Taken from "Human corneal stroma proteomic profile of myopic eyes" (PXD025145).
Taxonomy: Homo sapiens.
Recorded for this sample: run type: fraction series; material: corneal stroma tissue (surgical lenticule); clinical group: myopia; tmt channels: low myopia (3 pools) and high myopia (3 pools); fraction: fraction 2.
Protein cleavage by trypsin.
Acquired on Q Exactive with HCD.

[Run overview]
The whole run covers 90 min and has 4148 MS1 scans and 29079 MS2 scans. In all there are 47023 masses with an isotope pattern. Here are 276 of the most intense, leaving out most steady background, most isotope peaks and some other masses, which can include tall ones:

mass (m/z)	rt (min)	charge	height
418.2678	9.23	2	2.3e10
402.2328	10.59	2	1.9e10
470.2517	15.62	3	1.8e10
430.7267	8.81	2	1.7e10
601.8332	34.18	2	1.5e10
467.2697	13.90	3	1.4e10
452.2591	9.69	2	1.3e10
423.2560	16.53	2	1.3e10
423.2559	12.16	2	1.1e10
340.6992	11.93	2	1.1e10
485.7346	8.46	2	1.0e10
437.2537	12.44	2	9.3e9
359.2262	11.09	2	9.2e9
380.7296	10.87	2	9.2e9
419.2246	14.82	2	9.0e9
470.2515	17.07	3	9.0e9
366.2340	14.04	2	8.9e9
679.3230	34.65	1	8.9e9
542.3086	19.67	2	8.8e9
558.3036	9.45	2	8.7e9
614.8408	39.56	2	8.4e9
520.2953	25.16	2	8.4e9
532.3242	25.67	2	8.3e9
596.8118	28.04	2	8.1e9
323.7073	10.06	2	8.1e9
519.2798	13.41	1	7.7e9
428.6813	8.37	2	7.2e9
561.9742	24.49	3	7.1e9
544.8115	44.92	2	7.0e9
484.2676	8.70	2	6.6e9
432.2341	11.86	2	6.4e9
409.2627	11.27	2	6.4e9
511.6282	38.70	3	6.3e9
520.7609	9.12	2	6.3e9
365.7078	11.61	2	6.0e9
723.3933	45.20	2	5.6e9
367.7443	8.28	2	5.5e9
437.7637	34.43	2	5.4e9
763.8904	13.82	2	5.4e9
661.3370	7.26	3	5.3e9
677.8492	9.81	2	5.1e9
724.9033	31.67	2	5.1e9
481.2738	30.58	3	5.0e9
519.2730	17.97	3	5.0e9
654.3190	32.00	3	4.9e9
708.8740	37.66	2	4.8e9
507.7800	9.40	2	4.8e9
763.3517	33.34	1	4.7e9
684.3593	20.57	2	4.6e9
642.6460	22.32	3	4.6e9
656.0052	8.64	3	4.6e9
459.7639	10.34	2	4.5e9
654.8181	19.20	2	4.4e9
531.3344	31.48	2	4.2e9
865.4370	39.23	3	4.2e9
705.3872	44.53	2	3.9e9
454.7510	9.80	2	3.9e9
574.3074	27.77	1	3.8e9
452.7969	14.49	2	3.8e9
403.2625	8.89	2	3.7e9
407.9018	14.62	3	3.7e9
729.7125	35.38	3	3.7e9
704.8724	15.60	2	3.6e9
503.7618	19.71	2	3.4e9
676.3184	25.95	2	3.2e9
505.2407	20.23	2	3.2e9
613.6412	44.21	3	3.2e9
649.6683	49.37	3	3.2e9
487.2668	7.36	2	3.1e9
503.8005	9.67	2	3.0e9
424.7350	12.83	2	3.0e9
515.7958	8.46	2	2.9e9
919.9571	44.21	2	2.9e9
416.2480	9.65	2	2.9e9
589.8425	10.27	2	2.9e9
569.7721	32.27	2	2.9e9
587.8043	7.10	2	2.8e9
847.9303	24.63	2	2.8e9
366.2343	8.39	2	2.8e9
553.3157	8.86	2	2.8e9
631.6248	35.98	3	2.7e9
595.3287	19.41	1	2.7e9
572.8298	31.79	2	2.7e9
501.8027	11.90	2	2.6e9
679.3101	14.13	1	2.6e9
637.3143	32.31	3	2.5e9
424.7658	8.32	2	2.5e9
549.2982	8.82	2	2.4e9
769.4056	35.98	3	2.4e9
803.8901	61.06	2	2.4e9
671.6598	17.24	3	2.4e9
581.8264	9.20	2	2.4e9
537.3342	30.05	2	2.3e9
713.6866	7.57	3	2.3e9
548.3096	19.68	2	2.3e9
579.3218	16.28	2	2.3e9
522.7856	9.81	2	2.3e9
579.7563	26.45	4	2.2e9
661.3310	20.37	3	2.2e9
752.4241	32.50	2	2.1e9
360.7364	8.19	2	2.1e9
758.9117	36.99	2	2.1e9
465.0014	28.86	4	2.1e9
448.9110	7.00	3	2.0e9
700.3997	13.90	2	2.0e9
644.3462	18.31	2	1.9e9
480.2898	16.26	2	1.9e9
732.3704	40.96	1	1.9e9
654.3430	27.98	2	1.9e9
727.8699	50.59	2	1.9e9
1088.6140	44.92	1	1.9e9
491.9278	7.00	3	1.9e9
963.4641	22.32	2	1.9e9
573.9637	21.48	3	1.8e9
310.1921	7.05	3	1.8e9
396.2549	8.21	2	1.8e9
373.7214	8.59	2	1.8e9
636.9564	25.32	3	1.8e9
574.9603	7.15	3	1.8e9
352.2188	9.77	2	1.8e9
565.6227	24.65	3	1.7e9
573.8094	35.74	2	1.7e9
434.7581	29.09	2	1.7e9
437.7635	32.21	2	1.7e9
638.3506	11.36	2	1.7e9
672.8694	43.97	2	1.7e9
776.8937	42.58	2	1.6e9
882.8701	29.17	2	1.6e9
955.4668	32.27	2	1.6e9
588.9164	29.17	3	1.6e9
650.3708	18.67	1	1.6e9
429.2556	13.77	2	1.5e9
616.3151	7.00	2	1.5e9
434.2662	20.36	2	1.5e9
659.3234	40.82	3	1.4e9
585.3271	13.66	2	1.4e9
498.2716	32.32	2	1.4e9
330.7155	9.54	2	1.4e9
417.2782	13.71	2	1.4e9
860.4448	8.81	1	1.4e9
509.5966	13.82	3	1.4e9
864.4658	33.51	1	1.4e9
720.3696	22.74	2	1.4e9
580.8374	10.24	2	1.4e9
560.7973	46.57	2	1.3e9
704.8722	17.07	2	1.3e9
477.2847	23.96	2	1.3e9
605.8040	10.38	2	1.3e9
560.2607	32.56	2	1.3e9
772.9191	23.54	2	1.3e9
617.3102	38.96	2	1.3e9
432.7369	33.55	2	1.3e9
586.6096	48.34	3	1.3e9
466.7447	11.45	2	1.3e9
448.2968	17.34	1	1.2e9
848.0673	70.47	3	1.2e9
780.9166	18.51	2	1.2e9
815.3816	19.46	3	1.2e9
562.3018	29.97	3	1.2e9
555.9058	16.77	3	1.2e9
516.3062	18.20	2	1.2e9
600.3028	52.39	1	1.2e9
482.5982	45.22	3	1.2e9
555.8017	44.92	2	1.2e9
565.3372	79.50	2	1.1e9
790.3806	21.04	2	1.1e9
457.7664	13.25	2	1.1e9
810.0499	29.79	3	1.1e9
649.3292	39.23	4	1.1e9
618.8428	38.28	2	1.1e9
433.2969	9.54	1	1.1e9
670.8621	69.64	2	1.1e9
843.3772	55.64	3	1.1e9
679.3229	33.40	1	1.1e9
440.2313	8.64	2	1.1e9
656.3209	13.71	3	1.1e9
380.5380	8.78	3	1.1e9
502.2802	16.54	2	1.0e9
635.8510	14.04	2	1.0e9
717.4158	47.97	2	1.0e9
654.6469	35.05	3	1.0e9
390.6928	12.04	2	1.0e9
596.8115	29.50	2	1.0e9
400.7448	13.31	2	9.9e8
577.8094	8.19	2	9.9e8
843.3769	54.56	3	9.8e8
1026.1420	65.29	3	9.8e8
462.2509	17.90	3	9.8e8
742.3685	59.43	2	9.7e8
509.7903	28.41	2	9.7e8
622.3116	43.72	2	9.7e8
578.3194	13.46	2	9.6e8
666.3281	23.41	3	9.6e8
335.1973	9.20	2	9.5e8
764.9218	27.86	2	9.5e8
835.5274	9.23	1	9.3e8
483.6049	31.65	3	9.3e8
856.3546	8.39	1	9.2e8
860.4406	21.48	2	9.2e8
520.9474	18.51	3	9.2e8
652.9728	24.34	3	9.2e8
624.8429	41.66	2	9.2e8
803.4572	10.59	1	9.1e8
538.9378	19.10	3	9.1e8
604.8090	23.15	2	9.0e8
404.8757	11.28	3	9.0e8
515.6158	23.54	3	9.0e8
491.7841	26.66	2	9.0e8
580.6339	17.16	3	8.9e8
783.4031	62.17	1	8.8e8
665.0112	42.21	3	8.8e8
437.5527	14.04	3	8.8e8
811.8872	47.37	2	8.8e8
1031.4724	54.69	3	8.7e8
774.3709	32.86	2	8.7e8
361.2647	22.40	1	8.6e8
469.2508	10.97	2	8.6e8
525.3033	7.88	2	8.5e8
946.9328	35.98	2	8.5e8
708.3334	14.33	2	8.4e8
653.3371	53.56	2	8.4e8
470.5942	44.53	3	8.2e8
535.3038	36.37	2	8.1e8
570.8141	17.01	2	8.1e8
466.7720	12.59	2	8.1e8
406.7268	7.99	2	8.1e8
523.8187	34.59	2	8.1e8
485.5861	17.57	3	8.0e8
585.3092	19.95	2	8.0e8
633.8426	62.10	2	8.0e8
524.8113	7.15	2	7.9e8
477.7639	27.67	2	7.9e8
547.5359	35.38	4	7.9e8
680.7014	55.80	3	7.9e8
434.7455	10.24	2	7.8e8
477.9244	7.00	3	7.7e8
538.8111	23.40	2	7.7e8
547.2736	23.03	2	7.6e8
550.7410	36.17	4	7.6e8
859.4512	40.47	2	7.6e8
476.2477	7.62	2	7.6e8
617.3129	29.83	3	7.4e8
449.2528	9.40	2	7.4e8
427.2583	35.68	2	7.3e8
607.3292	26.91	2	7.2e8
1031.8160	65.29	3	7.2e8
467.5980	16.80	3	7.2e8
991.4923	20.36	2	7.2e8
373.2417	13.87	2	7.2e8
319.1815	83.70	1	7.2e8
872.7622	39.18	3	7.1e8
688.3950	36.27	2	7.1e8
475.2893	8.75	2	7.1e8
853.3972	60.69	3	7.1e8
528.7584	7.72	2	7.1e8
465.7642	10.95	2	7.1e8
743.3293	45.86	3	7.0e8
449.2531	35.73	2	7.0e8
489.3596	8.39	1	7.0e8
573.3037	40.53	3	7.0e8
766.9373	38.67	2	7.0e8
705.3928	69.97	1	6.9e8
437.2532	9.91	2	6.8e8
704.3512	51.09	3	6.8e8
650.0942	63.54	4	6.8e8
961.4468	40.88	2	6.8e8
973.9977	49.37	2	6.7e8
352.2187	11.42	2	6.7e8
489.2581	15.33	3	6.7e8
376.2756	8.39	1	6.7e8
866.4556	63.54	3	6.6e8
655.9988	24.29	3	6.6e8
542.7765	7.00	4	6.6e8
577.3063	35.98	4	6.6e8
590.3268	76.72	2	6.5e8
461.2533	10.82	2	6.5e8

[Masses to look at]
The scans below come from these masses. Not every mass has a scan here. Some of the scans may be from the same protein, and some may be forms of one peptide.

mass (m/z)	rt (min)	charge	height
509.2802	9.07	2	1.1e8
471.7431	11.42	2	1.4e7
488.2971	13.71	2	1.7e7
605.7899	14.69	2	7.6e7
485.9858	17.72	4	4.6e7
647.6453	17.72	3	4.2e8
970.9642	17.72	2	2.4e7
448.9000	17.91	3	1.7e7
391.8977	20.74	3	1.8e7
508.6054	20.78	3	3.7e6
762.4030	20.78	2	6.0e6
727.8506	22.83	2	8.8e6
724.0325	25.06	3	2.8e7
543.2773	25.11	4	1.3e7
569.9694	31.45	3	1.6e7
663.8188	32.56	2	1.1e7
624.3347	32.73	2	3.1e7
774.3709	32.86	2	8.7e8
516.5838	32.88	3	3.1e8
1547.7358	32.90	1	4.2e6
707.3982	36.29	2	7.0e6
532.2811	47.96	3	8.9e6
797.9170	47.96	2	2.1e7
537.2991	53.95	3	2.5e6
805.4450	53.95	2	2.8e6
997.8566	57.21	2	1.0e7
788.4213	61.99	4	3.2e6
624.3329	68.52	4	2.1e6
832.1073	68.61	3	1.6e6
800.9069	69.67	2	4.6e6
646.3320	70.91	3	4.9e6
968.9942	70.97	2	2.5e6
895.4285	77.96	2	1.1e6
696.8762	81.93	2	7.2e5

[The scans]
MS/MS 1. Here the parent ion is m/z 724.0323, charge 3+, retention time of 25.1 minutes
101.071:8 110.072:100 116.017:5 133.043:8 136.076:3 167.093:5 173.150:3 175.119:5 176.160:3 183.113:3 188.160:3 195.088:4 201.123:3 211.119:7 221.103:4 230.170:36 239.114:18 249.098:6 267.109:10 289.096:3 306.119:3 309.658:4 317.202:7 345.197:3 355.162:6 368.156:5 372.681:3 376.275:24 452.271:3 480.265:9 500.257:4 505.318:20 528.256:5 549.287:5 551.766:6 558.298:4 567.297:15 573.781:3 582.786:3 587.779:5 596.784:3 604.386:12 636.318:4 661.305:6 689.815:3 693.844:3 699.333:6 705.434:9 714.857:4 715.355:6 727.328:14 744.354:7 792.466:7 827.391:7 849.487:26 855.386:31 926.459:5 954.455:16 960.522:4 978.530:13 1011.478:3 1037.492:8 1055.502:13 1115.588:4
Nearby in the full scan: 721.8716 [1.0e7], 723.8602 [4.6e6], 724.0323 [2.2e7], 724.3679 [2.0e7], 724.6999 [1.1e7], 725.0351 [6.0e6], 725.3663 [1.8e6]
Assignment: [+229.1629]-SYSC[+57.0215]QVTHEGSTVEK[+229.1629]
Chance of being right: 99%
Fragment annotation: {"Q immonium": 101.071, "H immonium": 110.072, "C(cam) immonium": 133.043, "Y immonium": 136.076, "VT-H2O internal": 183.113, "VT internal": 201.123, "TH-CO internal": 211.119, "TH-H2O internal": 221.103, "whole tag": 230.170, "TH internal": 239.114, "HE-H2O internal": 249.098, "HE internal": 267.109, "C[+57.0215]Q internal": 289.096, "b1+": 317.202, "THE internal": 368.156, "y1+": 376.275, "a2+": 452.271, "b2+": 480.265, "y2+": 505.318, "b3-H2O+": 549.287, "y8++": 558.298, "b3+": 567.297, "b8-H2O++": 587.779, "b8++": 596.784, "y3+": 604.386, "b9++": 661.305, "b10++": 689.815, "a4+": 699.333, "y4+": 705.434, "b4+": 727.328, "y5+": 792.466, "a5+": 827.391, "y6+": 849.487, "b5+": 855.386, "a6+": 926.459, "b6+": 954.455, "y7-H2O+": 960.522, "y7+": 978.530, "b7-H2O+": 1037.492, "b7+": 1055.502, "y8+": 1115.588}

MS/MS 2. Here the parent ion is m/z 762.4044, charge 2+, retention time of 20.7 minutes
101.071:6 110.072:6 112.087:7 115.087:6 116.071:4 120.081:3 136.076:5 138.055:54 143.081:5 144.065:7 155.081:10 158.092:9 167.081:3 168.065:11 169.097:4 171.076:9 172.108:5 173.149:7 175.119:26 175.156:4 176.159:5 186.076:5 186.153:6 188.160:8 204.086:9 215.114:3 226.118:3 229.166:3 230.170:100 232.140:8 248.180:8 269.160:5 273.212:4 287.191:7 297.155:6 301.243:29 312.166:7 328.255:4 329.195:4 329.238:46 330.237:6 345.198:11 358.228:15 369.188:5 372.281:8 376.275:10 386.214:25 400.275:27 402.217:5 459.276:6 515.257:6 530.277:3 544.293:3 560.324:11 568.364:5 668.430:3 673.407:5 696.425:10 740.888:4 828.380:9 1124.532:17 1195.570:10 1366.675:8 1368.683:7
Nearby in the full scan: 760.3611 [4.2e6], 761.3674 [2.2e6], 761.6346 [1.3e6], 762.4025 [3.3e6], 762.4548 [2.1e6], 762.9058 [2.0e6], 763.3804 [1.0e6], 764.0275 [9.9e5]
Assignment: [+229.1629]-VAPAQPSEEGPGR
Chance of being right: 99%
Fragment annotation: {"Q immonium": 101.071, "R-NH3 immonium": 112.087, "y1-NH3+": 158.092, "y1+": 175.119, "y2-NH3+": 215.114, "whole tag": 230.170, "y2+": 232.140, "PAQ internal": 297.155, "a1+": 301.243, "y3-NH3+": 312.166, "y3+": 329.195, "b1+": 329.238, "y4-NH3+": 369.188, "a2+": 372.281, "y4+": 386.214, "b2+": 400.275, "y5+": 515.257, "b4+": 568.364, "a5+": 668.430, "b5+": 696.425, "y8+": 828.380, "y11+": 1124.532, "y12+": 1195.570}

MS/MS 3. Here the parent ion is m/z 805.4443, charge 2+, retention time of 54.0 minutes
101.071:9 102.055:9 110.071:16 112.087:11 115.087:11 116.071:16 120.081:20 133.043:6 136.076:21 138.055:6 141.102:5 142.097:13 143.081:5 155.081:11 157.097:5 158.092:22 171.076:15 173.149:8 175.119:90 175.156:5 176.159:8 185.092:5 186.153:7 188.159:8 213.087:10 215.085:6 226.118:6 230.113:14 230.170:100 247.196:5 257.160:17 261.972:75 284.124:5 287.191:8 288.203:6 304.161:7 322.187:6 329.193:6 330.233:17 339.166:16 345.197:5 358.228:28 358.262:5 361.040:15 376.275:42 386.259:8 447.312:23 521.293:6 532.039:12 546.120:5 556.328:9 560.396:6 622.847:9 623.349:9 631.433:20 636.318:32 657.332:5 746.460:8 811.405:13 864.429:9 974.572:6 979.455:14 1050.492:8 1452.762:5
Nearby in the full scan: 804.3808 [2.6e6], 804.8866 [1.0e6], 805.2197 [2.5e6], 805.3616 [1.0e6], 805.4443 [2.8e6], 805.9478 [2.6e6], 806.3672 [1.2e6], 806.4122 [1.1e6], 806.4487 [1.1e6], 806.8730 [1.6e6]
Assignment: [+229.1629]-QYDIDDAIAK[+229.1629]
Chance of being right: 99%
Fragment annotation: {"Q immonium": 101.071, "Y immonium": 136.076, "whole tag": 230.170, "a1+": 330.233, "b1+": 358.228, "y1-H2O+": 358.262, "y1+": 376.275, "y2+": 447.312, "b2+": 521.293, "y3+": 560.396, "y4+": 631.433, "b3+": 636.318, "y5+": 746.460, "b5+": 864.429, "y7+": 974.572, "b6+": 979.455, "b7+": 1050.492}

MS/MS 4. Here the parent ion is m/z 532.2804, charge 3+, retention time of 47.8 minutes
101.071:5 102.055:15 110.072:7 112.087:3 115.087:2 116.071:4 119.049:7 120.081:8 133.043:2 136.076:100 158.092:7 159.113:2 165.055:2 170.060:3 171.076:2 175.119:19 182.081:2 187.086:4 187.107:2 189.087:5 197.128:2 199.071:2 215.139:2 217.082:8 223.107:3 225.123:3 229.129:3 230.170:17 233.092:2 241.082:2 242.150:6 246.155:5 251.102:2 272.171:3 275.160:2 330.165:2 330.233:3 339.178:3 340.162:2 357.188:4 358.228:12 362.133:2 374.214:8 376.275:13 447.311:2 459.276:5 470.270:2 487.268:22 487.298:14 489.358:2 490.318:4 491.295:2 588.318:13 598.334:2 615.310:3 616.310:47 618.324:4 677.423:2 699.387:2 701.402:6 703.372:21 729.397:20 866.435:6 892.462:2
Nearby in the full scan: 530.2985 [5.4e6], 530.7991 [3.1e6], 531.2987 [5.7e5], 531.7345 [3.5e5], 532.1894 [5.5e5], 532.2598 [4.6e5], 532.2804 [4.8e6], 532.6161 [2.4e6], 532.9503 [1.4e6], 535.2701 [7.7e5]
Assignment: [+229.1629]-QEELYSELQAR
Chance of being right: 99%
Fragment annotation: {"Q immonium": 101.071, "E immonium": 102.055, "R-NH3 immonium": 112.087, "Y immonium": 136.076, "y1-NH3+": 158.092, "y1+": 175.119, "SE-CO internal": 189.087, "SE-H2O internal": 199.071, "SE internal": 217.082, "YS-CO internal": 223.107, "y2-NH3+": 229.129, "whole tag": 230.170, "YS-H2O internal": 233.092, "LQ internal": 242.150, "y2+": 246.155, "YS internal": 251.102, "SEL internal": 330.165, "a1+": 330.233, "y3-NH3+": 357.188, "b1+": 358.228, "y3+": 374.214, "a2+": 459.276, "y4-NH3+": 470.270, "b2+": 487.268, "y4+": 487.298, "a3+": 588.318, "y5-H2O+": 598.334, "b3+": 616.310, "a4+": 701.402, "y6+": 703.372, "b4+": 729.397, "y7+": 866.435, "b5+": 892.462}

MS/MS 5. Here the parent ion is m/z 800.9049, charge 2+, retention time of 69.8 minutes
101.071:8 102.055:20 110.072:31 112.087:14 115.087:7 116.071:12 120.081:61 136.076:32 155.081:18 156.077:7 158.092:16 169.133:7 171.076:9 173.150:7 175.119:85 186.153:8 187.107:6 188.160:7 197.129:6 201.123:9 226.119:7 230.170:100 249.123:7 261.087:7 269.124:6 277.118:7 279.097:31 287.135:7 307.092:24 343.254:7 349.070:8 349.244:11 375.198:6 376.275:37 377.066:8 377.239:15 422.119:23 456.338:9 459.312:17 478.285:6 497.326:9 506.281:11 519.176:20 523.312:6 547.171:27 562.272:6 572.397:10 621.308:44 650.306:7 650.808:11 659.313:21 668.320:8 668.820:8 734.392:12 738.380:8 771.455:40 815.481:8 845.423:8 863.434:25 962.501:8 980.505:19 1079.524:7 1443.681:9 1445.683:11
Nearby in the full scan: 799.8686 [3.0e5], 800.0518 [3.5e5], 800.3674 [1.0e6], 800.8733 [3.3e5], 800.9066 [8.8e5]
Assignment: [+229.1629]-FEDLEVSTFER
Chance of being right: 99%
Fragment annotation: {"E immonium": 102.055, "R-NH3 immonium": 112.087, "F immonium": 120.081, "y1-NH3+": 158.092, "y1+": 175.119, "whole tag": 230.170, "y2-NH3+": 287.135, "a1+": 349.244, "b1+": 377.239, "a2+": 478.285, "b2+": 506.281, "b3+": 621.308, "b4+": 734.392, "y6+": 738.380, "b5-H2O+": 845.423, "b5+": 863.434, "b6+": 962.501, "y8+": 980.505}

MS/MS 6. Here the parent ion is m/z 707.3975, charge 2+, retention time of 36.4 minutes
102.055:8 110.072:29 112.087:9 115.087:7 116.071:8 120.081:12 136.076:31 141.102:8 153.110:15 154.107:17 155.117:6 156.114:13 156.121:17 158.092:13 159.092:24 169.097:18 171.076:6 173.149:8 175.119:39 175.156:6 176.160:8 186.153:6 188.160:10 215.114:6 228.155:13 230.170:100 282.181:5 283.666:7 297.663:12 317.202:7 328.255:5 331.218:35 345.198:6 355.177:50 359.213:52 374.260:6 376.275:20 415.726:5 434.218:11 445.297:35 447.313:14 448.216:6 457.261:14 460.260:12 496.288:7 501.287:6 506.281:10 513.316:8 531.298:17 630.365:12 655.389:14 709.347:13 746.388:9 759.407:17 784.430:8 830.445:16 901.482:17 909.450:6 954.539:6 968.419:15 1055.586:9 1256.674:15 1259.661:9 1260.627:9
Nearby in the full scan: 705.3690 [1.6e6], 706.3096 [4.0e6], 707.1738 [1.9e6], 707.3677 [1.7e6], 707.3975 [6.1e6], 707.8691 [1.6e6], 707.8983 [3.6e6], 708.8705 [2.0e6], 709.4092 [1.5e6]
Assignment: [+229.1629]-ETAVEAAPALGR
Chance of being right: 99%
Fragment annotation: {"E immonium": 102.055, "R-NH3 immonium": 112.087, "y1-NH3+": 158.092, "y1+": 175.119, "y2-NH3+": 215.114, "whole tag": 230.170, "PAL internal": 282.181, "a1+": 331.218, "b1+": 359.213, "b2+": 460.260, "y5-NH3+": 496.288, "y5+": 513.316, "b3+": 531.298, "b4+": 630.365, "y7+": 655.389, "b5+": 759.407, "y8+": 784.430, "b6+": 830.445, "b7+": 901.482, "y10+": 954.539, "y11+": 1055.586}

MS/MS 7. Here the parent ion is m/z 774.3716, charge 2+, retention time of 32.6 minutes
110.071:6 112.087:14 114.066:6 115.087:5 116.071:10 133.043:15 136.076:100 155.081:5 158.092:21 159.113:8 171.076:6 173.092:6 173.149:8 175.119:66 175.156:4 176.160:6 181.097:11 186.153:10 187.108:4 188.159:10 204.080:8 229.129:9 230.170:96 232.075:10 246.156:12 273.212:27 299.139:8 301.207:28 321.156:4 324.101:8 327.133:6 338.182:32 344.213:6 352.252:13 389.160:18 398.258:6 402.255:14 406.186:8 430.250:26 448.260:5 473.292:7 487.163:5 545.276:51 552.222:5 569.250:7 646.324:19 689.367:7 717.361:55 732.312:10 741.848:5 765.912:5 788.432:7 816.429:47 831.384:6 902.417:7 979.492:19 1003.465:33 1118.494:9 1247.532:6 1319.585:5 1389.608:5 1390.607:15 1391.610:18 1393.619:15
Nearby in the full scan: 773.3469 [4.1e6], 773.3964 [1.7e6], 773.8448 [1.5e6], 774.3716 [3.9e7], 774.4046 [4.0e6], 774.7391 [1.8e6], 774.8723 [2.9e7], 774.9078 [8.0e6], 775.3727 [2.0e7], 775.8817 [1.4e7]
Assignment: [+229.1629]-AEDTAVYYC[+57.0215]AR
Chance of being right: 99%
Fragment annotation: {"R-NH3 immonium": 112.087, "C(cam) immonium": 133.043, "Y immonium": 136.076, "TA-H2O internal": 155.081, "y1-NH3+": 158.092, "TA internal": 173.092, "y1+": 175.119, "C[+57.0215]A-CO internal": 204.080, "y2-NH3+": 229.129, "whole tag": 230.170, "C[+57.0215]A internal": 232.075, "y2+": 246.156, "a1+": 273.212, "YY-CO internal": 299.139, "b1+": 301.207, "YC[+57.0215] internal": 324.101, "YY internal": 327.133, "y3-NH3+": 389.160, "a2+": 402.255, "y3+": 406.186, "b2+": 430.250, "YYC[+57.0215] internal": 487.163, "b3+": 545.276, "y4-NH3+": 552.222, "y4+": 569.250, "b4+": 646.324, "a5+": 689.367, "b5+": 717.361, "y5+": 732.312, "a6+": 788.432, "b6+": 816.429, "y6+": 831.384, "y7+": 902.417, "b7+": 979.492, "y8+": 1003.465, "y9+": 1118.494, "y10+": 1247.532}

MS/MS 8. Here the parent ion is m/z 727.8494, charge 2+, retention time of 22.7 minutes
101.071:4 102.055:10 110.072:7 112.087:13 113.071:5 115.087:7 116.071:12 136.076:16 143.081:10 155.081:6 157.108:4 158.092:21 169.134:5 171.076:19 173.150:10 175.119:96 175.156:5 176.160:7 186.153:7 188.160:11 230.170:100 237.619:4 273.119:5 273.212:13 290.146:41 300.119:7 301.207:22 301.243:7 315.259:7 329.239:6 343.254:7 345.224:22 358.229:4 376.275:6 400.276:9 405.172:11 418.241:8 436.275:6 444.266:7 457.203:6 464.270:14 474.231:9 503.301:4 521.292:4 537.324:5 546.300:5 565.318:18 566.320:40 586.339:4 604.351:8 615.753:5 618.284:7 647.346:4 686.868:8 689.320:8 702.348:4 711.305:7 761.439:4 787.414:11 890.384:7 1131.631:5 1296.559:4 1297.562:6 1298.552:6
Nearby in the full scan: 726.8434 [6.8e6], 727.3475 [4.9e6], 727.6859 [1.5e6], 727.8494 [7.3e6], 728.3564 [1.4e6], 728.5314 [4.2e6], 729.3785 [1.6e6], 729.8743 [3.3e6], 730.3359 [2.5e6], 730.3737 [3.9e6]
Assignment: [+229.1629]-AYTPVSSDDDR
Chance of being right: 99%
Fragment annotation: {"R-NH3 immonium": 112.087, "Y immonium": 136.076, "y1-H2O+": 157.108, "y1-NH3+": 158.092, "y1+": 175.119, "whole tag": 230.170, "y2-NH3+": 273.119, "a1+": 273.212, "y2+": 290.146, "b1+": 301.207, "y3+": 405.172, "a2+": 436.275, "b2+": 464.270, "a3+": 537.324, "b3+": 565.318, "b5+": 761.439, "y8+": 890.384}

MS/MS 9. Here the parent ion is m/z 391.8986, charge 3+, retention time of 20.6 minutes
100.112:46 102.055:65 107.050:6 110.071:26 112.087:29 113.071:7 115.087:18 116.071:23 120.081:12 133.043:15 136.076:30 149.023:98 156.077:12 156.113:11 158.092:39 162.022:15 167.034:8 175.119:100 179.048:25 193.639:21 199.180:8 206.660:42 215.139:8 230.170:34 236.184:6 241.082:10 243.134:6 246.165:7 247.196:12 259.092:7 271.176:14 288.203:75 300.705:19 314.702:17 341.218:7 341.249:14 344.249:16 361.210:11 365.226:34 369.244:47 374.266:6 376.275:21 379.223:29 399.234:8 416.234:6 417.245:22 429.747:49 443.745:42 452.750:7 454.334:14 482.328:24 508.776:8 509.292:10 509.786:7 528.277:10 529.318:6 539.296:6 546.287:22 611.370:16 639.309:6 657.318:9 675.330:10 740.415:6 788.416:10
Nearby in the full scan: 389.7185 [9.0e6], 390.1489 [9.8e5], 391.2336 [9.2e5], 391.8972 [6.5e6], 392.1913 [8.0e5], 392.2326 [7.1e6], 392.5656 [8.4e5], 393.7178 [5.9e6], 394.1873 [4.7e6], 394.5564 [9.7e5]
Assignment: [+229.1629]-RIEEEIR
Chance of being right: 80%
Lower-ranked matches: [+229.1629]-RLEEELR (confidence 10%); [+229.1629]-RLEEEIR (confidence 10%)
I/L variants: identical fragment masses.
Fragment annotation (first sequence): {"E immonium": 102.055, "R-NH3 immonium": 112.087, "y1-NH3+": 158.092, "y1+": 175.119, "b1++": 193.639, "whole tag": 230.170, "y2-NH3+": 271.176, "y2+": 288.203, "b3++": 314.702, "b4++": 379.223, "y3-H2O+": 399.234, "y3+": 417.245, "b5++": 443.745, "b2-NH3+": 482.328, "y4-H2O+": 528.277, "y4+": 546.287, "b3-NH3+": 611.370, "y5-H2O+": 657.318, "y5+": 675.330, "b4-NH3+": 740.415, "y6+": 788.416}

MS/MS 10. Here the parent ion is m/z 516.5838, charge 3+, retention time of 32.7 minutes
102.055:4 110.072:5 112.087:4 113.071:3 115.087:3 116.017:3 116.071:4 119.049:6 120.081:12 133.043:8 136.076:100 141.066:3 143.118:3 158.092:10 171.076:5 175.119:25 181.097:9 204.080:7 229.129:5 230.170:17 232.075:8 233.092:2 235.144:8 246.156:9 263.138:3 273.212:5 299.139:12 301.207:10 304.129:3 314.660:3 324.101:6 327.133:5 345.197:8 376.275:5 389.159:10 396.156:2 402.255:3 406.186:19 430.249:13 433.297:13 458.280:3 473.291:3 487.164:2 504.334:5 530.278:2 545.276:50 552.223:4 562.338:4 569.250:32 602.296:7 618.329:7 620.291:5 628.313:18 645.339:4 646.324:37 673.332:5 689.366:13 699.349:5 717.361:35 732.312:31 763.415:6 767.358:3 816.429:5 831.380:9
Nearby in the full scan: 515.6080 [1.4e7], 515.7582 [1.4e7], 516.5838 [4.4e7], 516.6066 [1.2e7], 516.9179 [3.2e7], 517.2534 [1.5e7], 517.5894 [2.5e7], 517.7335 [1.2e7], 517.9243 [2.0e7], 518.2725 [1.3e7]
The same neutral mass as scan 7, in a different charge state and at about the same time. The peaks in common include that scan's b5+, b6+, y1+, y2+, y3+, y4+, y5+ and y6+.
Assignment: [+229.1629]-AEDTAVYYC[+57.0215]AR
Chance of being right: 99%
Fragment annotation: {"E immonium": 102.055, "R-NH3 immonium": 112.087, "C(cam) immonium": 133.043, "Y immonium": 136.076, "y1-NH3+": 158.092, "y1+": 175.119, "C[+57.0215]A-CO internal": 204.080, "y2-NH3+": 229.129, "whole tag": 230.170, "C[+57.0215]A internal": 232.075, "VY-CO internal": 235.144, "y2+": 246.156, "VY internal": 263.138, "a1+": 273.212, "YY-CO internal": 299.139, "b1+": 301.207, "YC[+57.0215] internal": 324.101, "YY internal": 327.133, "y3-NH3+": 389.159, "a2+": 402.255, "y3+": 406.186, "b2+": 430.249, "YYC[+57.0215] internal": 487.164, "b3+": 545.276, "y4-NH3+": 552.223, "y4+": 569.250, "a4+": 618.329, "b4-H2O+": 628.313, "b4+": 646.324, "a5+": 689.366, "b5-H2O+": 699.349, "b5+": 717.361, "y5+": 732.312, "b6+": 816.429, "y6+": 831.380}

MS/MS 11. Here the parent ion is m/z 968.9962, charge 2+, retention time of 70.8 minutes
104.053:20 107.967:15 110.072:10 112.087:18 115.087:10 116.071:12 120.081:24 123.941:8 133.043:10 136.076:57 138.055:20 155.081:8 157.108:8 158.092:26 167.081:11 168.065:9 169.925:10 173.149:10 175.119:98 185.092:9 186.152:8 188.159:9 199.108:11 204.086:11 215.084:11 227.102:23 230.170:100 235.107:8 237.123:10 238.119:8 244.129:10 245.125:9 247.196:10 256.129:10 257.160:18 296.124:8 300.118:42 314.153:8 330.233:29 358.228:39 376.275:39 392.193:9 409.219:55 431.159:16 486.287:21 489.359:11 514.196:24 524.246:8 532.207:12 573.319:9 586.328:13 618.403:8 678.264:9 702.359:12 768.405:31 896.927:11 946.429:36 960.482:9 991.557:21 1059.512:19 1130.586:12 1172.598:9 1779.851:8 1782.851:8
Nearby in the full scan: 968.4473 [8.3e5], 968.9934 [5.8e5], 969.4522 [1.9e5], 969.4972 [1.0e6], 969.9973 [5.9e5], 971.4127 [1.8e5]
Assignment: [+229.1629]-QQSEEDLLLQDFSR
Chance of being right: 99%
Fragment annotation: {"R-NH3 immonium": 112.087, "F immonium": 120.081, "y1-H2O+": 157.108, "y1-NH3+": 158.092, "y1+": 175.119, "whole tag": 230.170, "y2-NH3+": 245.125, "a1+": 330.233, "b1+": 358.228, "y3-NH3+": 392.193, "y3+": 409.219, "b2+": 486.287, "y4+": 524.246, "b3+": 573.319, "b4+": 702.359, "b6+": 946.429, "parent-NH3++": 960.482, "y8+": 991.557, "b7+": 1059.512, "b8+": 1172.598}

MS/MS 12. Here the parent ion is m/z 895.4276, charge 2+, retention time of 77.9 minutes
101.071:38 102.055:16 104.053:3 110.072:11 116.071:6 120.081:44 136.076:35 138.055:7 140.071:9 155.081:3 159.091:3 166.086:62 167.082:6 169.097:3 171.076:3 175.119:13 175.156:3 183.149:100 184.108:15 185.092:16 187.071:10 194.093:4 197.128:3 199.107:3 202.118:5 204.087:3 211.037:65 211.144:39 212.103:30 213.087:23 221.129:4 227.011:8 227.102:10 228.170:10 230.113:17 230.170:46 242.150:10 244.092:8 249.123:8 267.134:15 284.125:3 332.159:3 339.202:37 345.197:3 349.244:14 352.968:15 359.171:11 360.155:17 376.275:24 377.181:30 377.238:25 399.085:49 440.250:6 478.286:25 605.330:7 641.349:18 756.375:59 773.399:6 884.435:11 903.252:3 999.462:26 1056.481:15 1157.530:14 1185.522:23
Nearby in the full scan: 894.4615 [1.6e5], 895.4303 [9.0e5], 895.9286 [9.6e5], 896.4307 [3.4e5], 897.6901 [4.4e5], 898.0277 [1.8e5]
Assignment: [+229.1629]-FTYDQDGEPIQTF
Chance of being right: 99%
Fragment annotation: {"Q immonium": 101.071, "E immonium": 102.055, "F immonium": 120.081, "Y immonium": 136.076, "y1+": 166.086, "whole tag": 230.170, "y2-H2O+": 249.123, "y2+": 267.134, "GEP internal": 284.125, "PIQ internal": 339.202, "a1+": 349.244, "y3-H2O+": 377.181, "b1+": 377.238, "PIQT internal": 440.250, "b2+": 478.286, "y5+": 605.330, "b3+": 641.349, "b4+": 756.375, "b5+": 884.435, "b6+": 999.462, "b7+": 1056.481, "a8+": 1157.530, "b8+": 1185.522}

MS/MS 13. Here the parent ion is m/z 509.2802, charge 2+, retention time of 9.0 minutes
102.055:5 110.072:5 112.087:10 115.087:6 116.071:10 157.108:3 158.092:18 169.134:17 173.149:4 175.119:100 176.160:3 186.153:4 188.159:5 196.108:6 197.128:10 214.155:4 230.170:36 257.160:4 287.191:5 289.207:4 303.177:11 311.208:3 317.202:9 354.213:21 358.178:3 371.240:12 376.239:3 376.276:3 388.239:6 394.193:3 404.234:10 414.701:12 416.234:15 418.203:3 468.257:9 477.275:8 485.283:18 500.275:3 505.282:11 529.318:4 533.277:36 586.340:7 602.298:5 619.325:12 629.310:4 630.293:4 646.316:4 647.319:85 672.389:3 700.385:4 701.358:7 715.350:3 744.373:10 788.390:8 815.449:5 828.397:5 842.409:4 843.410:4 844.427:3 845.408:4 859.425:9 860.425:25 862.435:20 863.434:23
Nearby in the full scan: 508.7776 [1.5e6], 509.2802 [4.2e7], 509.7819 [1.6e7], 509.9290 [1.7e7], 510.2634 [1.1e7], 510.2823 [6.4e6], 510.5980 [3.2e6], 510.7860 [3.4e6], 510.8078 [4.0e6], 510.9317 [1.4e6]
Assignment: [+229.1629]-SSENPVR
Chance of being right: 99%
Fragment annotation: {"E immonium": 102.055, "R-NH3 immonium": 112.087, "y1-H2O+": 157.108, "y1-NH3+": 158.092, "PV-CO internal": 169.134, "y1+": 175.119, "PV internal": 197.128, "whole tag": 230.170, "y2-NH3+": 257.160, "a1+": 289.207, "b1+": 317.202, "y3-NH3+": 354.213, "y3+": 371.240, "a2+": 376.239, "b2+": 404.234, "y4-NH3+": 468.257, "y4+": 485.283, "parent-H2O++": 500.275, "a3+": 505.282, "b3+": 533.277, "a4+": 619.325, "b4-H2O+": 629.310, "b4-NH3+": 630.293, "b4+": 647.319, "y6+": 701.358, "b5+": 744.373}

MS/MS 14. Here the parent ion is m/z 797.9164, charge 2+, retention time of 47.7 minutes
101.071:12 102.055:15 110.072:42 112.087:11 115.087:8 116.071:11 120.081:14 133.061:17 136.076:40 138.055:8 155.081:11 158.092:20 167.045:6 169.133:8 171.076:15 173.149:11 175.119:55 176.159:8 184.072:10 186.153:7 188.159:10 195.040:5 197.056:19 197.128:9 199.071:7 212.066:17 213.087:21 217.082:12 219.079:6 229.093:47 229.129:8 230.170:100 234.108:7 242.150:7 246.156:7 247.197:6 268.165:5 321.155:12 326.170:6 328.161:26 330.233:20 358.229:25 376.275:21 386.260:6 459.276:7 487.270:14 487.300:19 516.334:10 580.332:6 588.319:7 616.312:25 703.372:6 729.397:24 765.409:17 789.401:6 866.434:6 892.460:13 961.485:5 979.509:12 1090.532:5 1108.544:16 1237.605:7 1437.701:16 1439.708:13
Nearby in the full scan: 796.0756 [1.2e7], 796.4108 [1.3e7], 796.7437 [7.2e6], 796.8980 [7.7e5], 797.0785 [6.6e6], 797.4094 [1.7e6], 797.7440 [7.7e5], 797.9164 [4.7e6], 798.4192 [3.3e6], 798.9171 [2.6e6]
The same neutral mass as scan 4, in a different charge state and at about the same time. Recurring here: scan 4's b3+, b4+, b5+, y1+, y2+, y4+, y6+ and y7+.
Assignment: [+229.1629]-QEELYSELQAR
Chance of being right: 99%
Fragment annotation: {"Q immonium": 101.071, "E immonium": 102.055, "R-NH3 immonium": 112.087, "Y immonium": 136.076, "y1-NH3+": 158.092, "y1+": 175.119, "y2-NH3+": 229.129, "whole tag": 230.170, "y2+": 246.156, "a1+": 330.233, "b1+": 358.229, "a2+": 459.276, "b2+": 487.270, "y4+": 487.300, "a3+": 588.319, "b3+": 616.312, "y6+": 703.372, "b4+": 729.397, "parent-NH3++": 789.401, "y7+": 866.434, "b5+": 892.460, "b6-H2O+": 961.485, "b7-H2O+": 1090.532, "b7+": 1108.544, "y10+": 1237.605}

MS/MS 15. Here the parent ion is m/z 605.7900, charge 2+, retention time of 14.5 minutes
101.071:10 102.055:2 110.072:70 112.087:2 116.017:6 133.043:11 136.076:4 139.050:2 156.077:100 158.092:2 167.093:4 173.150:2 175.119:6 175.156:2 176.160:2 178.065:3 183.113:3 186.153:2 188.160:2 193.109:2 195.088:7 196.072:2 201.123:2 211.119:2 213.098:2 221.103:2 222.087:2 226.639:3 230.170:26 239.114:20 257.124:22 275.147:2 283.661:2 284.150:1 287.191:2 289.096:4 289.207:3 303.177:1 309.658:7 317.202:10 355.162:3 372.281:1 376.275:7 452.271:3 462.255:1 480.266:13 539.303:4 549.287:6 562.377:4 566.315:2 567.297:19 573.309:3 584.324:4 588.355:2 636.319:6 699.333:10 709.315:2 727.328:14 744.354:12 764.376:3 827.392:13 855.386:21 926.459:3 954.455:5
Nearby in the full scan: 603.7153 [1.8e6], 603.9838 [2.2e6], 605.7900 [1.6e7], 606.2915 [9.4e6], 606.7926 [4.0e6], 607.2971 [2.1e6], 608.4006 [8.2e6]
Relative to scan 1, this peptide measures about 959.51 Da lighter. The peaks in common include that scan's b1+, b2+, b3+, b4+, b5+ and b6+. Shifted by that mass: that scan's y8+ to 156.077 (y1+ here).
Assignment: [+229.1629]-SYSC[+57.0215]QVTH
Chance of being right: 99%
Fragment annotation: {"Q immonium": 101.071, "H immonium": 110.072, "C(cam) immonium": 133.043, "Y immonium": 136.076, "y1+": 156.077, "VT-H2O internal": 183.113, "VT internal": 201.123, "whole tag": 230.170, "y2-H2O+": 239.114, "y2+": 257.124, "C[+57.0215]Q internal": 289.096, "a1+": 289.207, "b1+": 317.202, "a2+": 452.271, "b2-H2O+": 462.255, "b2+": 480.266, "a3+": 539.303, "b3-H2O+": 549.287, "b3+": 567.297, "a4+": 699.333, "b4-H2O+": 709.315, "b4+": 727.328, "a5+": 827.392, "b5+": 855.386, "a6+": 926.459, "b6+": 954.455}

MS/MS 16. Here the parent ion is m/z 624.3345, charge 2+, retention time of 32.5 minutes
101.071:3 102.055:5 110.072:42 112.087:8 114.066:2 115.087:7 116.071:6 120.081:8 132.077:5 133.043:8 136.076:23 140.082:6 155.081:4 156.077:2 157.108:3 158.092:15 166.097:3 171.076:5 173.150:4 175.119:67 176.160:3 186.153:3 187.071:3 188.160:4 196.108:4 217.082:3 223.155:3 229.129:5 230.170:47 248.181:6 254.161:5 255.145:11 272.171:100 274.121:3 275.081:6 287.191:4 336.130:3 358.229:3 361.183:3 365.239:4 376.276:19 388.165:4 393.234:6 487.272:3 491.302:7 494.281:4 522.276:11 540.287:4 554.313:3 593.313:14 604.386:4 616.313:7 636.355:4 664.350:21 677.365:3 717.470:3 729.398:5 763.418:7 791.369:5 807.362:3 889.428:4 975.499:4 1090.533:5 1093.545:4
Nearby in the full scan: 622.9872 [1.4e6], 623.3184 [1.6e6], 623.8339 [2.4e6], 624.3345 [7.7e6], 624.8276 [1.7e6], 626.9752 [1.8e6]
Assignment: [+229.1629]-QEELC[+57.0215]LAR
Chance of being right: 85%
Lower-ranked matches: [+229.1629]-YEAAVPDPR via the M+1 peak (confidence 5%)
Different peptides fit this precursor.
Fragment annotation (first sequence): {"Q immonium": 101.071, "E immonium": 102.055, "R-NH3 immonium": 112.087, "C(cam) immonium": 133.043, "y1-H2O+": 157.108, "y1-NH3+": 158.092, "y1+": 175.119, "y2-NH3+": 229.129, "whole tag": 230.170, "b1+": 358.229, "b2+": 487.272, "b3+": 616.313, "b4+": 729.398, "b5+": 889.428}

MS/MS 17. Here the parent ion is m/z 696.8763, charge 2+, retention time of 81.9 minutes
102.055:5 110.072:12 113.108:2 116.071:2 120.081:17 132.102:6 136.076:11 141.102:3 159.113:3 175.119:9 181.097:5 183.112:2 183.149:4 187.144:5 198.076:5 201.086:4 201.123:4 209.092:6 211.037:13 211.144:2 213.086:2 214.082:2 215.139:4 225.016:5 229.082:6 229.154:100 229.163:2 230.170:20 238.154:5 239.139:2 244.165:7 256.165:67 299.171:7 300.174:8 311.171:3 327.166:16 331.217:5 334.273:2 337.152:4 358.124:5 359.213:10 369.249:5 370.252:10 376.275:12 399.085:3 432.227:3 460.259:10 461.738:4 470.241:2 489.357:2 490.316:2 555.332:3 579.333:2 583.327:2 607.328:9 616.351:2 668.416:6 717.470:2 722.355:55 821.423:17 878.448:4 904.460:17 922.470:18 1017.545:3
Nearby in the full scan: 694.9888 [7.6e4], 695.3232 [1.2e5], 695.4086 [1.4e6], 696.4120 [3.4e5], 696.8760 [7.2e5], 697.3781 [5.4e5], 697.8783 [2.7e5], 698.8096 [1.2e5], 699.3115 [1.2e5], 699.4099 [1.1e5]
Assignment: [+229.1629]-ETFDVTLEPL
Chance of being right: 99%
Fragment annotation: {"E immonium": 102.055, "F immonium": 120.081, "y1+": 132.102, "VT-H2O internal": 183.112, "TL-CO internal": 187.144, "VT internal": 201.123, "y2-H2O+": 211.144, "TL internal": 215.139, "y2+": 229.154, "whole tag": 230.170, "a1+": 331.217, "b1+": 359.213, "b2+": 460.259, "a3+": 579.333, "b3+": 607.328, "b4+": 722.355, "b5+": 821.423, "b6-H2O+": 904.460, "b6+": 922.470, "b7-H2O+": 1017.545}

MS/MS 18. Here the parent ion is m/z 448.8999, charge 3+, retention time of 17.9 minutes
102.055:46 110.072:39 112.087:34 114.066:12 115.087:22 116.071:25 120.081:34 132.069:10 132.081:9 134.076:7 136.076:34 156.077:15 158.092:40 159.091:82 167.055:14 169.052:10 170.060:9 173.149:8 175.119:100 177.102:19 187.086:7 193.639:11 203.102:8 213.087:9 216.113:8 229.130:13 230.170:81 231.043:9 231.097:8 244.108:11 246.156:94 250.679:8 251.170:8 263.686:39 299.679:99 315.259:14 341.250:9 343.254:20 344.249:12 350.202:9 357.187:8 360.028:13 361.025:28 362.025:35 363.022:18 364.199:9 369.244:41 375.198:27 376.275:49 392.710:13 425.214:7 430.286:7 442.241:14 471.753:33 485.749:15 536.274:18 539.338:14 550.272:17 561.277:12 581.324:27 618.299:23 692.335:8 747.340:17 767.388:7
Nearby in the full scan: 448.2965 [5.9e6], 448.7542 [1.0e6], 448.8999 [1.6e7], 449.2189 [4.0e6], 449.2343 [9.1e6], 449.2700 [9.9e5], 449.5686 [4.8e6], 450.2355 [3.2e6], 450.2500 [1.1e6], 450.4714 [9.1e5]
Assignment: [+229.1629]-RPDEGWEAR
Chance of being right: 99%
Fragment annotation: {"E immonium": 102.055, "R-NH3 immonium": 112.087, "y1-NH3+": 158.092, "W immonium": 159.091, "y1+": 175.119, "b1++": 193.639, "PD internal": 213.087, "GW-CO internal": 216.113, "y2-NH3+": 229.130, "whole tag": 230.170, "GW internal": 244.108, "y2+": 246.156, "b3++": 299.679, "y3-H2O+": 357.187, "b4++": 364.199, "y3+": 375.198, "b5++": 392.710, "b6++": 485.749, "b7++": 550.272, "y4+": 561.277, "b3-NH3+": 581.324, "y5+": 618.299, "y6+": 747.340, "b5-NH3+": 767.388}

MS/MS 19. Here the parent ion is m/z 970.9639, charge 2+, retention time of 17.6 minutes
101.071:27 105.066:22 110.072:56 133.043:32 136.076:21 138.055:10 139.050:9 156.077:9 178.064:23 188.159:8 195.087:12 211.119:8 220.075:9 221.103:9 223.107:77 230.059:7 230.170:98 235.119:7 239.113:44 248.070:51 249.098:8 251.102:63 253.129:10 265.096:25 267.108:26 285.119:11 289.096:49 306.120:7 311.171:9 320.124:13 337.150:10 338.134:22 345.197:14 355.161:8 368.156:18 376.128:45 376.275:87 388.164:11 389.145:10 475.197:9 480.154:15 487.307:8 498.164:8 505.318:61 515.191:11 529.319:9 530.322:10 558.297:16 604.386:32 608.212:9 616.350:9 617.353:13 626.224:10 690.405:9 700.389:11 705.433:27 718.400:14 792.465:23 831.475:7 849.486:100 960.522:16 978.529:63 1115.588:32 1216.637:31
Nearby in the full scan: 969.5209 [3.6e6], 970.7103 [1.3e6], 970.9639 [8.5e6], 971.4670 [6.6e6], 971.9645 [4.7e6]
Against scan 1, the neutral mass is about 229.16 Da lighter. Shared peaks include that scan's y2+, y3+, y4+, y5+, y6+, y7+, y8+ and y8++. Shifted by that mass: that scan's b2+ to 251.102, b3+ to 338.134, b4+ to 498.164, b5+ to 626.224.
Assignment: SYSC[+57.0215]QVTHEGSTVEK[+229.1629]
Chance of being right: 99%
Fragment annotation: {"Q immonium": 101.071, "H immonium": 110.072, "C(cam) immonium": 133.043, "Y immonium": 136.076, "TH-CO internal": 211.119, "SC[+57.0215]-CO internal": 220.075, "TH-H2O internal": 221.103, "a2+": 223.107, "SC[+57.0215]-H2O internal": 230.059, "whole tag": 230.170, "TH internal": 239.113, "SC[+57.0215] internal": 248.070, "HE-H2O internal": 249.098, "b2+": 251.102, "HE internal": 267.108, "C[+57.0215]Q internal": 289.096, "b3-H2O+": 320.124, "b3+": 338.134, "THE internal": 368.156, "SC[+57.0215]Q internal": 376.128, "y1+": 376.275, "C[+57.0215]QV internal": 388.164, "SC[+57.0215]QV internal": 475.197, "b4-H2O+": 480.154, "y2-H2O+": 487.307, "b4+": 498.164, "y2+": 505.318, "y8++": 558.297, "y3+": 604.386, "b5-H2O+": 608.212, "b5+": 626.224, "y4+": 705.433, "y5+": 792.465, "y6-H2O+": 831.475, "y6+": 849.486, "y7-H2O+": 960.522, "y7+": 978.529, "y8+": 1115.588, "y9+": 1216.637}

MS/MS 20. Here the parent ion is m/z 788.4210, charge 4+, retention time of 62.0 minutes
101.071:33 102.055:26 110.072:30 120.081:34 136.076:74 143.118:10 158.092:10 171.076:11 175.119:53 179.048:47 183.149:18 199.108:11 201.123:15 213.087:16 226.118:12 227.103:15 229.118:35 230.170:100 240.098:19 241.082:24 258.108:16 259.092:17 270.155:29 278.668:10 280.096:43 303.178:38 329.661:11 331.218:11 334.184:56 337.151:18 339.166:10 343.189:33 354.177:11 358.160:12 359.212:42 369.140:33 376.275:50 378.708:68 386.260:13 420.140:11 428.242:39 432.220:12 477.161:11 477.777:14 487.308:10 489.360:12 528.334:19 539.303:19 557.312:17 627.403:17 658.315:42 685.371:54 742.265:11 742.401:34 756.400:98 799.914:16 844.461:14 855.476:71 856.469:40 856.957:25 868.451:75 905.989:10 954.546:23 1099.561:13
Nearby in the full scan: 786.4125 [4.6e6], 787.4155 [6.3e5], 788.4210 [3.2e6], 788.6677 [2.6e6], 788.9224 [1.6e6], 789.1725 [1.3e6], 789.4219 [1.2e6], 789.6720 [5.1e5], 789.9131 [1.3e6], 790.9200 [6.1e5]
Assignment: [+229.1629]-EPTQAVVEEQVLDK[+229.1629]EEPLPEEQR
Chance of being right: 99%
Fragment annotation: {"Q immonium": 101.071, "E immonium": 102.055, "y1-NH3+": 158.092, "y1+": 175.119, "whole tag": 230.170, "y2+": 303.178, "y5++": 329.661, "a1+": 331.218, "VEE internal": 358.160, "b1+": 359.212, "y3+": 432.220, "b3-H2O+": 539.303, "b3+": 557.312, "y5+": 658.315, "b4+": 685.371, "y10++": 742.401, "y11++": 799.914, "b6+": 855.476, "y7+": 868.451, "y13++": 905.989, "b7+": 954.546}

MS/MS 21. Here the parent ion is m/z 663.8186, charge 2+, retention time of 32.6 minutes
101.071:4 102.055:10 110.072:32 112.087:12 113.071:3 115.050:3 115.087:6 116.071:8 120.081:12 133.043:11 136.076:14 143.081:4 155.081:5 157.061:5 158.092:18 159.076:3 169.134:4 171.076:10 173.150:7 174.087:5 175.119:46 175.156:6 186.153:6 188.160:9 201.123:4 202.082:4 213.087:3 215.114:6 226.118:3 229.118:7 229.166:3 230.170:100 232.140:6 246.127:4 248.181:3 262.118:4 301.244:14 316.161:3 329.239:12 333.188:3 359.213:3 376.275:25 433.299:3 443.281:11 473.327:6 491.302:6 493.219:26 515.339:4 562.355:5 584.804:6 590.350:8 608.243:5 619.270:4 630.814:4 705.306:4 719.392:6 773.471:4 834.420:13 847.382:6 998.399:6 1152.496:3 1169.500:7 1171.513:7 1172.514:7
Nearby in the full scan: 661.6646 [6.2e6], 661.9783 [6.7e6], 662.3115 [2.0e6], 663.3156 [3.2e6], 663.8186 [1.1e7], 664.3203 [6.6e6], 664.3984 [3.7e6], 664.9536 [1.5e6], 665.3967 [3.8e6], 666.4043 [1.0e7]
Assignment: [+229.1629]-VNFEDC[+57.0215]TGR
Chance of being right: 99%
Fragment annotation: {"E immonium": 102.055, "R-NH3 immonium": 112.087, "F immonium": 120.081, "C(cam) immonium": 133.043, "y1-NH3+": 158.092, "y1+": 175.119, "y2-NH3+": 215.114, "whole tag": 230.170, "y2+": 232.140, "a1+": 301.244, "y3-NH3+": 316.161, "b1+": 329.239, "y3+": 333.188, "b2+": 443.281, "y4+": 493.219, "a3+": 562.355, "b3+": 590.350, "y5+": 608.243, "b4+": 719.392, "b5+": 834.420, "y8+": 998.399}

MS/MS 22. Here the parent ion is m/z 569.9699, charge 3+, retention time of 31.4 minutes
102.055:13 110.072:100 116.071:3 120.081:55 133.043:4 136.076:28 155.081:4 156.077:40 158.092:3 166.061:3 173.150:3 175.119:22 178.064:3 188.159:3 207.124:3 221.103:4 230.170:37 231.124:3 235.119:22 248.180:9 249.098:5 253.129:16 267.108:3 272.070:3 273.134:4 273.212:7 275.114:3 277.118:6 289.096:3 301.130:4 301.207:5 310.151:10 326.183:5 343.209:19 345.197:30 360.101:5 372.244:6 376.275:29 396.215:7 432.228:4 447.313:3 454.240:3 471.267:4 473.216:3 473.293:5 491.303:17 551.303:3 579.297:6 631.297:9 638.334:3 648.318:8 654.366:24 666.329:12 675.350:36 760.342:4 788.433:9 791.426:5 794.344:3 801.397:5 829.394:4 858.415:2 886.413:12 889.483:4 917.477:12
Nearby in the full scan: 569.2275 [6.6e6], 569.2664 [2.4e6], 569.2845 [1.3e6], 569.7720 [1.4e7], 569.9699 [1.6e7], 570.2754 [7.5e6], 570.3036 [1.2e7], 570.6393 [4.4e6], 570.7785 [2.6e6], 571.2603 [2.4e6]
Assignment: [+229.1629]-AATSDLEHYDK[+229.1629]
Chance of being right: 99%
Fragment annotation: {"E immonium": 102.055, "H immonium": 110.072, "Y immonium": 136.076, "whole tag": 230.170, "a1+": 273.212, "b1+": 301.207, "b2+": 372.244, "y1+": 376.275, "y4++": 396.215, "b3+": 473.293, "y2+": 491.303, "y3+": 654.366, "b5+": 675.350, "b6+": 788.433, "y4+": 791.426, "a7+": 889.483, "b7+": 917.477}

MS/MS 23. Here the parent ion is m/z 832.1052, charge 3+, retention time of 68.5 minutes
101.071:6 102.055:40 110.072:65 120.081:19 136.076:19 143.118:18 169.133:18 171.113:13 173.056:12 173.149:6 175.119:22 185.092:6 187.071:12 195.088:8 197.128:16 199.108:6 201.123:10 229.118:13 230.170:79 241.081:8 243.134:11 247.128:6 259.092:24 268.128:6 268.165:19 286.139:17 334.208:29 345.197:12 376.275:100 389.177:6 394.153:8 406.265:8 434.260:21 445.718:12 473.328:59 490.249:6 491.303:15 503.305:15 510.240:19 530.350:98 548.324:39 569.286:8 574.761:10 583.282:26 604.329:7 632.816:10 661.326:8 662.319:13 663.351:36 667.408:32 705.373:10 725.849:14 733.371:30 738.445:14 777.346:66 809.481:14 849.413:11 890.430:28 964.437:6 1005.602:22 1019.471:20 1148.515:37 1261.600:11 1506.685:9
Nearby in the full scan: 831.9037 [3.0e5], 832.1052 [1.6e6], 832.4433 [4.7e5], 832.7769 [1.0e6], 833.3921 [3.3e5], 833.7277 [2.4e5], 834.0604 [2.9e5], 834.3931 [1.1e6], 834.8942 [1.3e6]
Assignment: [+229.1629]-DTSEDIEELVEPVAAHGPK[+229.1629]
Chance of being right: 99%
Fragment annotation: {"E immonium": 102.055, "H immonium": 110.072, "VA-CO internal": 143.118, "PV-CO internal": 169.133, "VA internal": 171.113, "HG internal": 195.088, "PV internal": 197.128, "DI-CO internal": 201.123, "DI internal": 229.118, "whole tag": 230.170, "EE-H2O internal": 241.081, "IE internal": 243.134, "EE internal": 259.092, "PVA internal": 268.165, "y4++": 334.208, "b1+": 345.197, "y1+": 376.275, "y2+": 473.328, "y8++": 503.305, "y3+": 530.350, "b4+": 662.319, "y4+": 667.408, "y5+": 738.445, "b5+": 777.346, "y6+": 809.481, "b6+": 890.430, "y8+": 1005.602, "b7+": 1019.471, "b8+": 1148.515, "b9+": 1261.600}

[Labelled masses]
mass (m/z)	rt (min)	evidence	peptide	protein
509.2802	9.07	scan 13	[+229.1629]-SSENPVR	F13A1
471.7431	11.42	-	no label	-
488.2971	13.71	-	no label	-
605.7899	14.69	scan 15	[+229.1629]-SYSC[+57.0215]QVTH	Immunoglobulin lambda-1 light chain (P0DOX8) (or a close relative)
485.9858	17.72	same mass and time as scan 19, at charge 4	SYSC[+57.0215]QVTHEGSTVEK[+229.1629]	Immunoglobulin lambda-1 light chain (P0DOX8) (or a close relative)
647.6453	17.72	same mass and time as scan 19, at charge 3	SYSC[+57.0215]QVTHEGSTVEK[+229.1629]	Immunoglobulin lambda-1 light chain (P0DOX8) (or a close relative)
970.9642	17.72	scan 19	SYSC[+57.0215]QVTHEGSTVEK[+229.1629]	Immunoglobulin lambda-1 light chain (P0DOX8) (or a close relative)
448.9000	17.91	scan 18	[+229.1629]-RPDEGWEAR	SUN2
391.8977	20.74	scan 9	[+229.1629]-RIEEEIR (I or L uncertain)	PLEC (or a close relative)
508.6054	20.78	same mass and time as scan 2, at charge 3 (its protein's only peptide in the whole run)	[+229.1629]-VAPAQPSEEGPGR	EIF4B (rests on one peptide)
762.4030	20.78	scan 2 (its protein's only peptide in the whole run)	[+229.1629]-VAPAQPSEEGPGR	EIF4B (rests on one peptide)
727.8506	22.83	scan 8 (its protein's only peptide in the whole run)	[+229.1629]-AYTPVSSDDDR	CYB5R2 (rests on one peptide)
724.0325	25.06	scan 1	[+229.1629]-SYSC[+57.0215]QVTHEGSTVEK[+229.1629]	Immunoglobulin lambda-1 light chain (P0DOX8) (or a close relative)
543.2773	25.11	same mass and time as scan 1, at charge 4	[+229.1629]-SYSC[+57.0215]QVTHEGSTVEK[+229.1629]	Immunoglobulin lambda-1 light chain (P0DOX8) (or a close relative)
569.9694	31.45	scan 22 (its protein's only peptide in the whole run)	[+229.1629]-AATSDLEHYDK[+229.1629]	NUCB2 (rests on one peptide)
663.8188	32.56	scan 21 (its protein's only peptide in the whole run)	[+229.1629]-VNFEDC[+57.0215]TGR	CDH1 (rests on one peptide)
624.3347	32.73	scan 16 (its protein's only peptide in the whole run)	[+229.1629]-QEELC[+57.0215]LAR	RBP4 (rests on one peptide)
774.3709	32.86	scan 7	[+229.1629]-AEDTAVYYC[+57.0215]AR	Immunoglobulin alpha-2 heavy chain (P0DOX2) (or a close relative)
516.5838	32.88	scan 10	[+229.1629]-AEDTAVYYC[+57.0215]AR	Immunoglobulin alpha-2 heavy chain (P0DOX2) (or a close relative)
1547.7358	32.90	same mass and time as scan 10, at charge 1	[+229.1629]-AEDTAVYYC[+57.0215]AR	Immunoglobulin alpha-2 heavy chain (P0DOX2) (or a close relative)
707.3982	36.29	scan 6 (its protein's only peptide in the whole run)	[+229.1629]-ETAVEAAPALGR	SEMA3B (rests on one peptide)
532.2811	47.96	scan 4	[+229.1629]-QEELYSELQAR	PLEC
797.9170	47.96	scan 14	[+229.1629]-QEELYSELQAR	PLEC
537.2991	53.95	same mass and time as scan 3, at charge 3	[+229.1629]-QYDIDDAIAK[+229.1629]	PLEC
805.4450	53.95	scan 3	[+229.1629]-QYDIDDAIAK[+229.1629]	PLEC
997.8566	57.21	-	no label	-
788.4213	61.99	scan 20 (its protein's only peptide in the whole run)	[+229.1629]-EPTQAVVEEQVLDK[+229.1629]EEPLPEEQR	EPB41L2 (rests on one peptide)
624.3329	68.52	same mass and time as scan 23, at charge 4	[+229.1629]-DTSEDIEELVEPVAAHGPK[+229.1629]	PSMD1
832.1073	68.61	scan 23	[+229.1629]-DTSEDIEELVEPVAAHGPK[+229.1629]	PSMD1
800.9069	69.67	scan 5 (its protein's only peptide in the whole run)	[+229.1629]-FEDLEVSTFER	KDSR (rests on one peptide)
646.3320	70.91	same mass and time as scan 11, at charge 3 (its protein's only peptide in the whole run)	[+229.1629]-QQSEEDLLLQDFSR	SSR3 (rests on one peptide)
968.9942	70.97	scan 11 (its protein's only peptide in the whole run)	[+229.1629]-QQSEEDLLLQDFSR	SSR3 (rests on one peptide)
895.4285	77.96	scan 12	[+229.1629]-FTYDQDGEPIQTF	SUN2
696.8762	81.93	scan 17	[+229.1629]-ETFDVTLEPL	F13A1

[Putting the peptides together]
- Scans 1, 15 and 19: 2 peptides of Immunoglobulin lambda-1 light chain (P0DOX8). These scans cover residues 194-208 of its 216 residues. Each could also come from a close relative.
- Scans 3, 4, 9 and 14: 3 peptides of Plectin (PLEC, Q15149). These scans cover residues 1586-1592, 3358-3368 and 4339-4348 of its 4684 residues. 1 of the peptides could also come from a close relative.
- Scans 12 and 18: 2 peptides of SUN domain-containing protein 2 (SUN2, Q9UH99). These scans cover residues 256-264 and 665-677 of its 717 residues.
- Scans 13 and 17: 2 peptides of Coagulation factor XIII A chain (F13A1, P00488). These scans cover residues 305-311 and 572-581 of its 732 residues.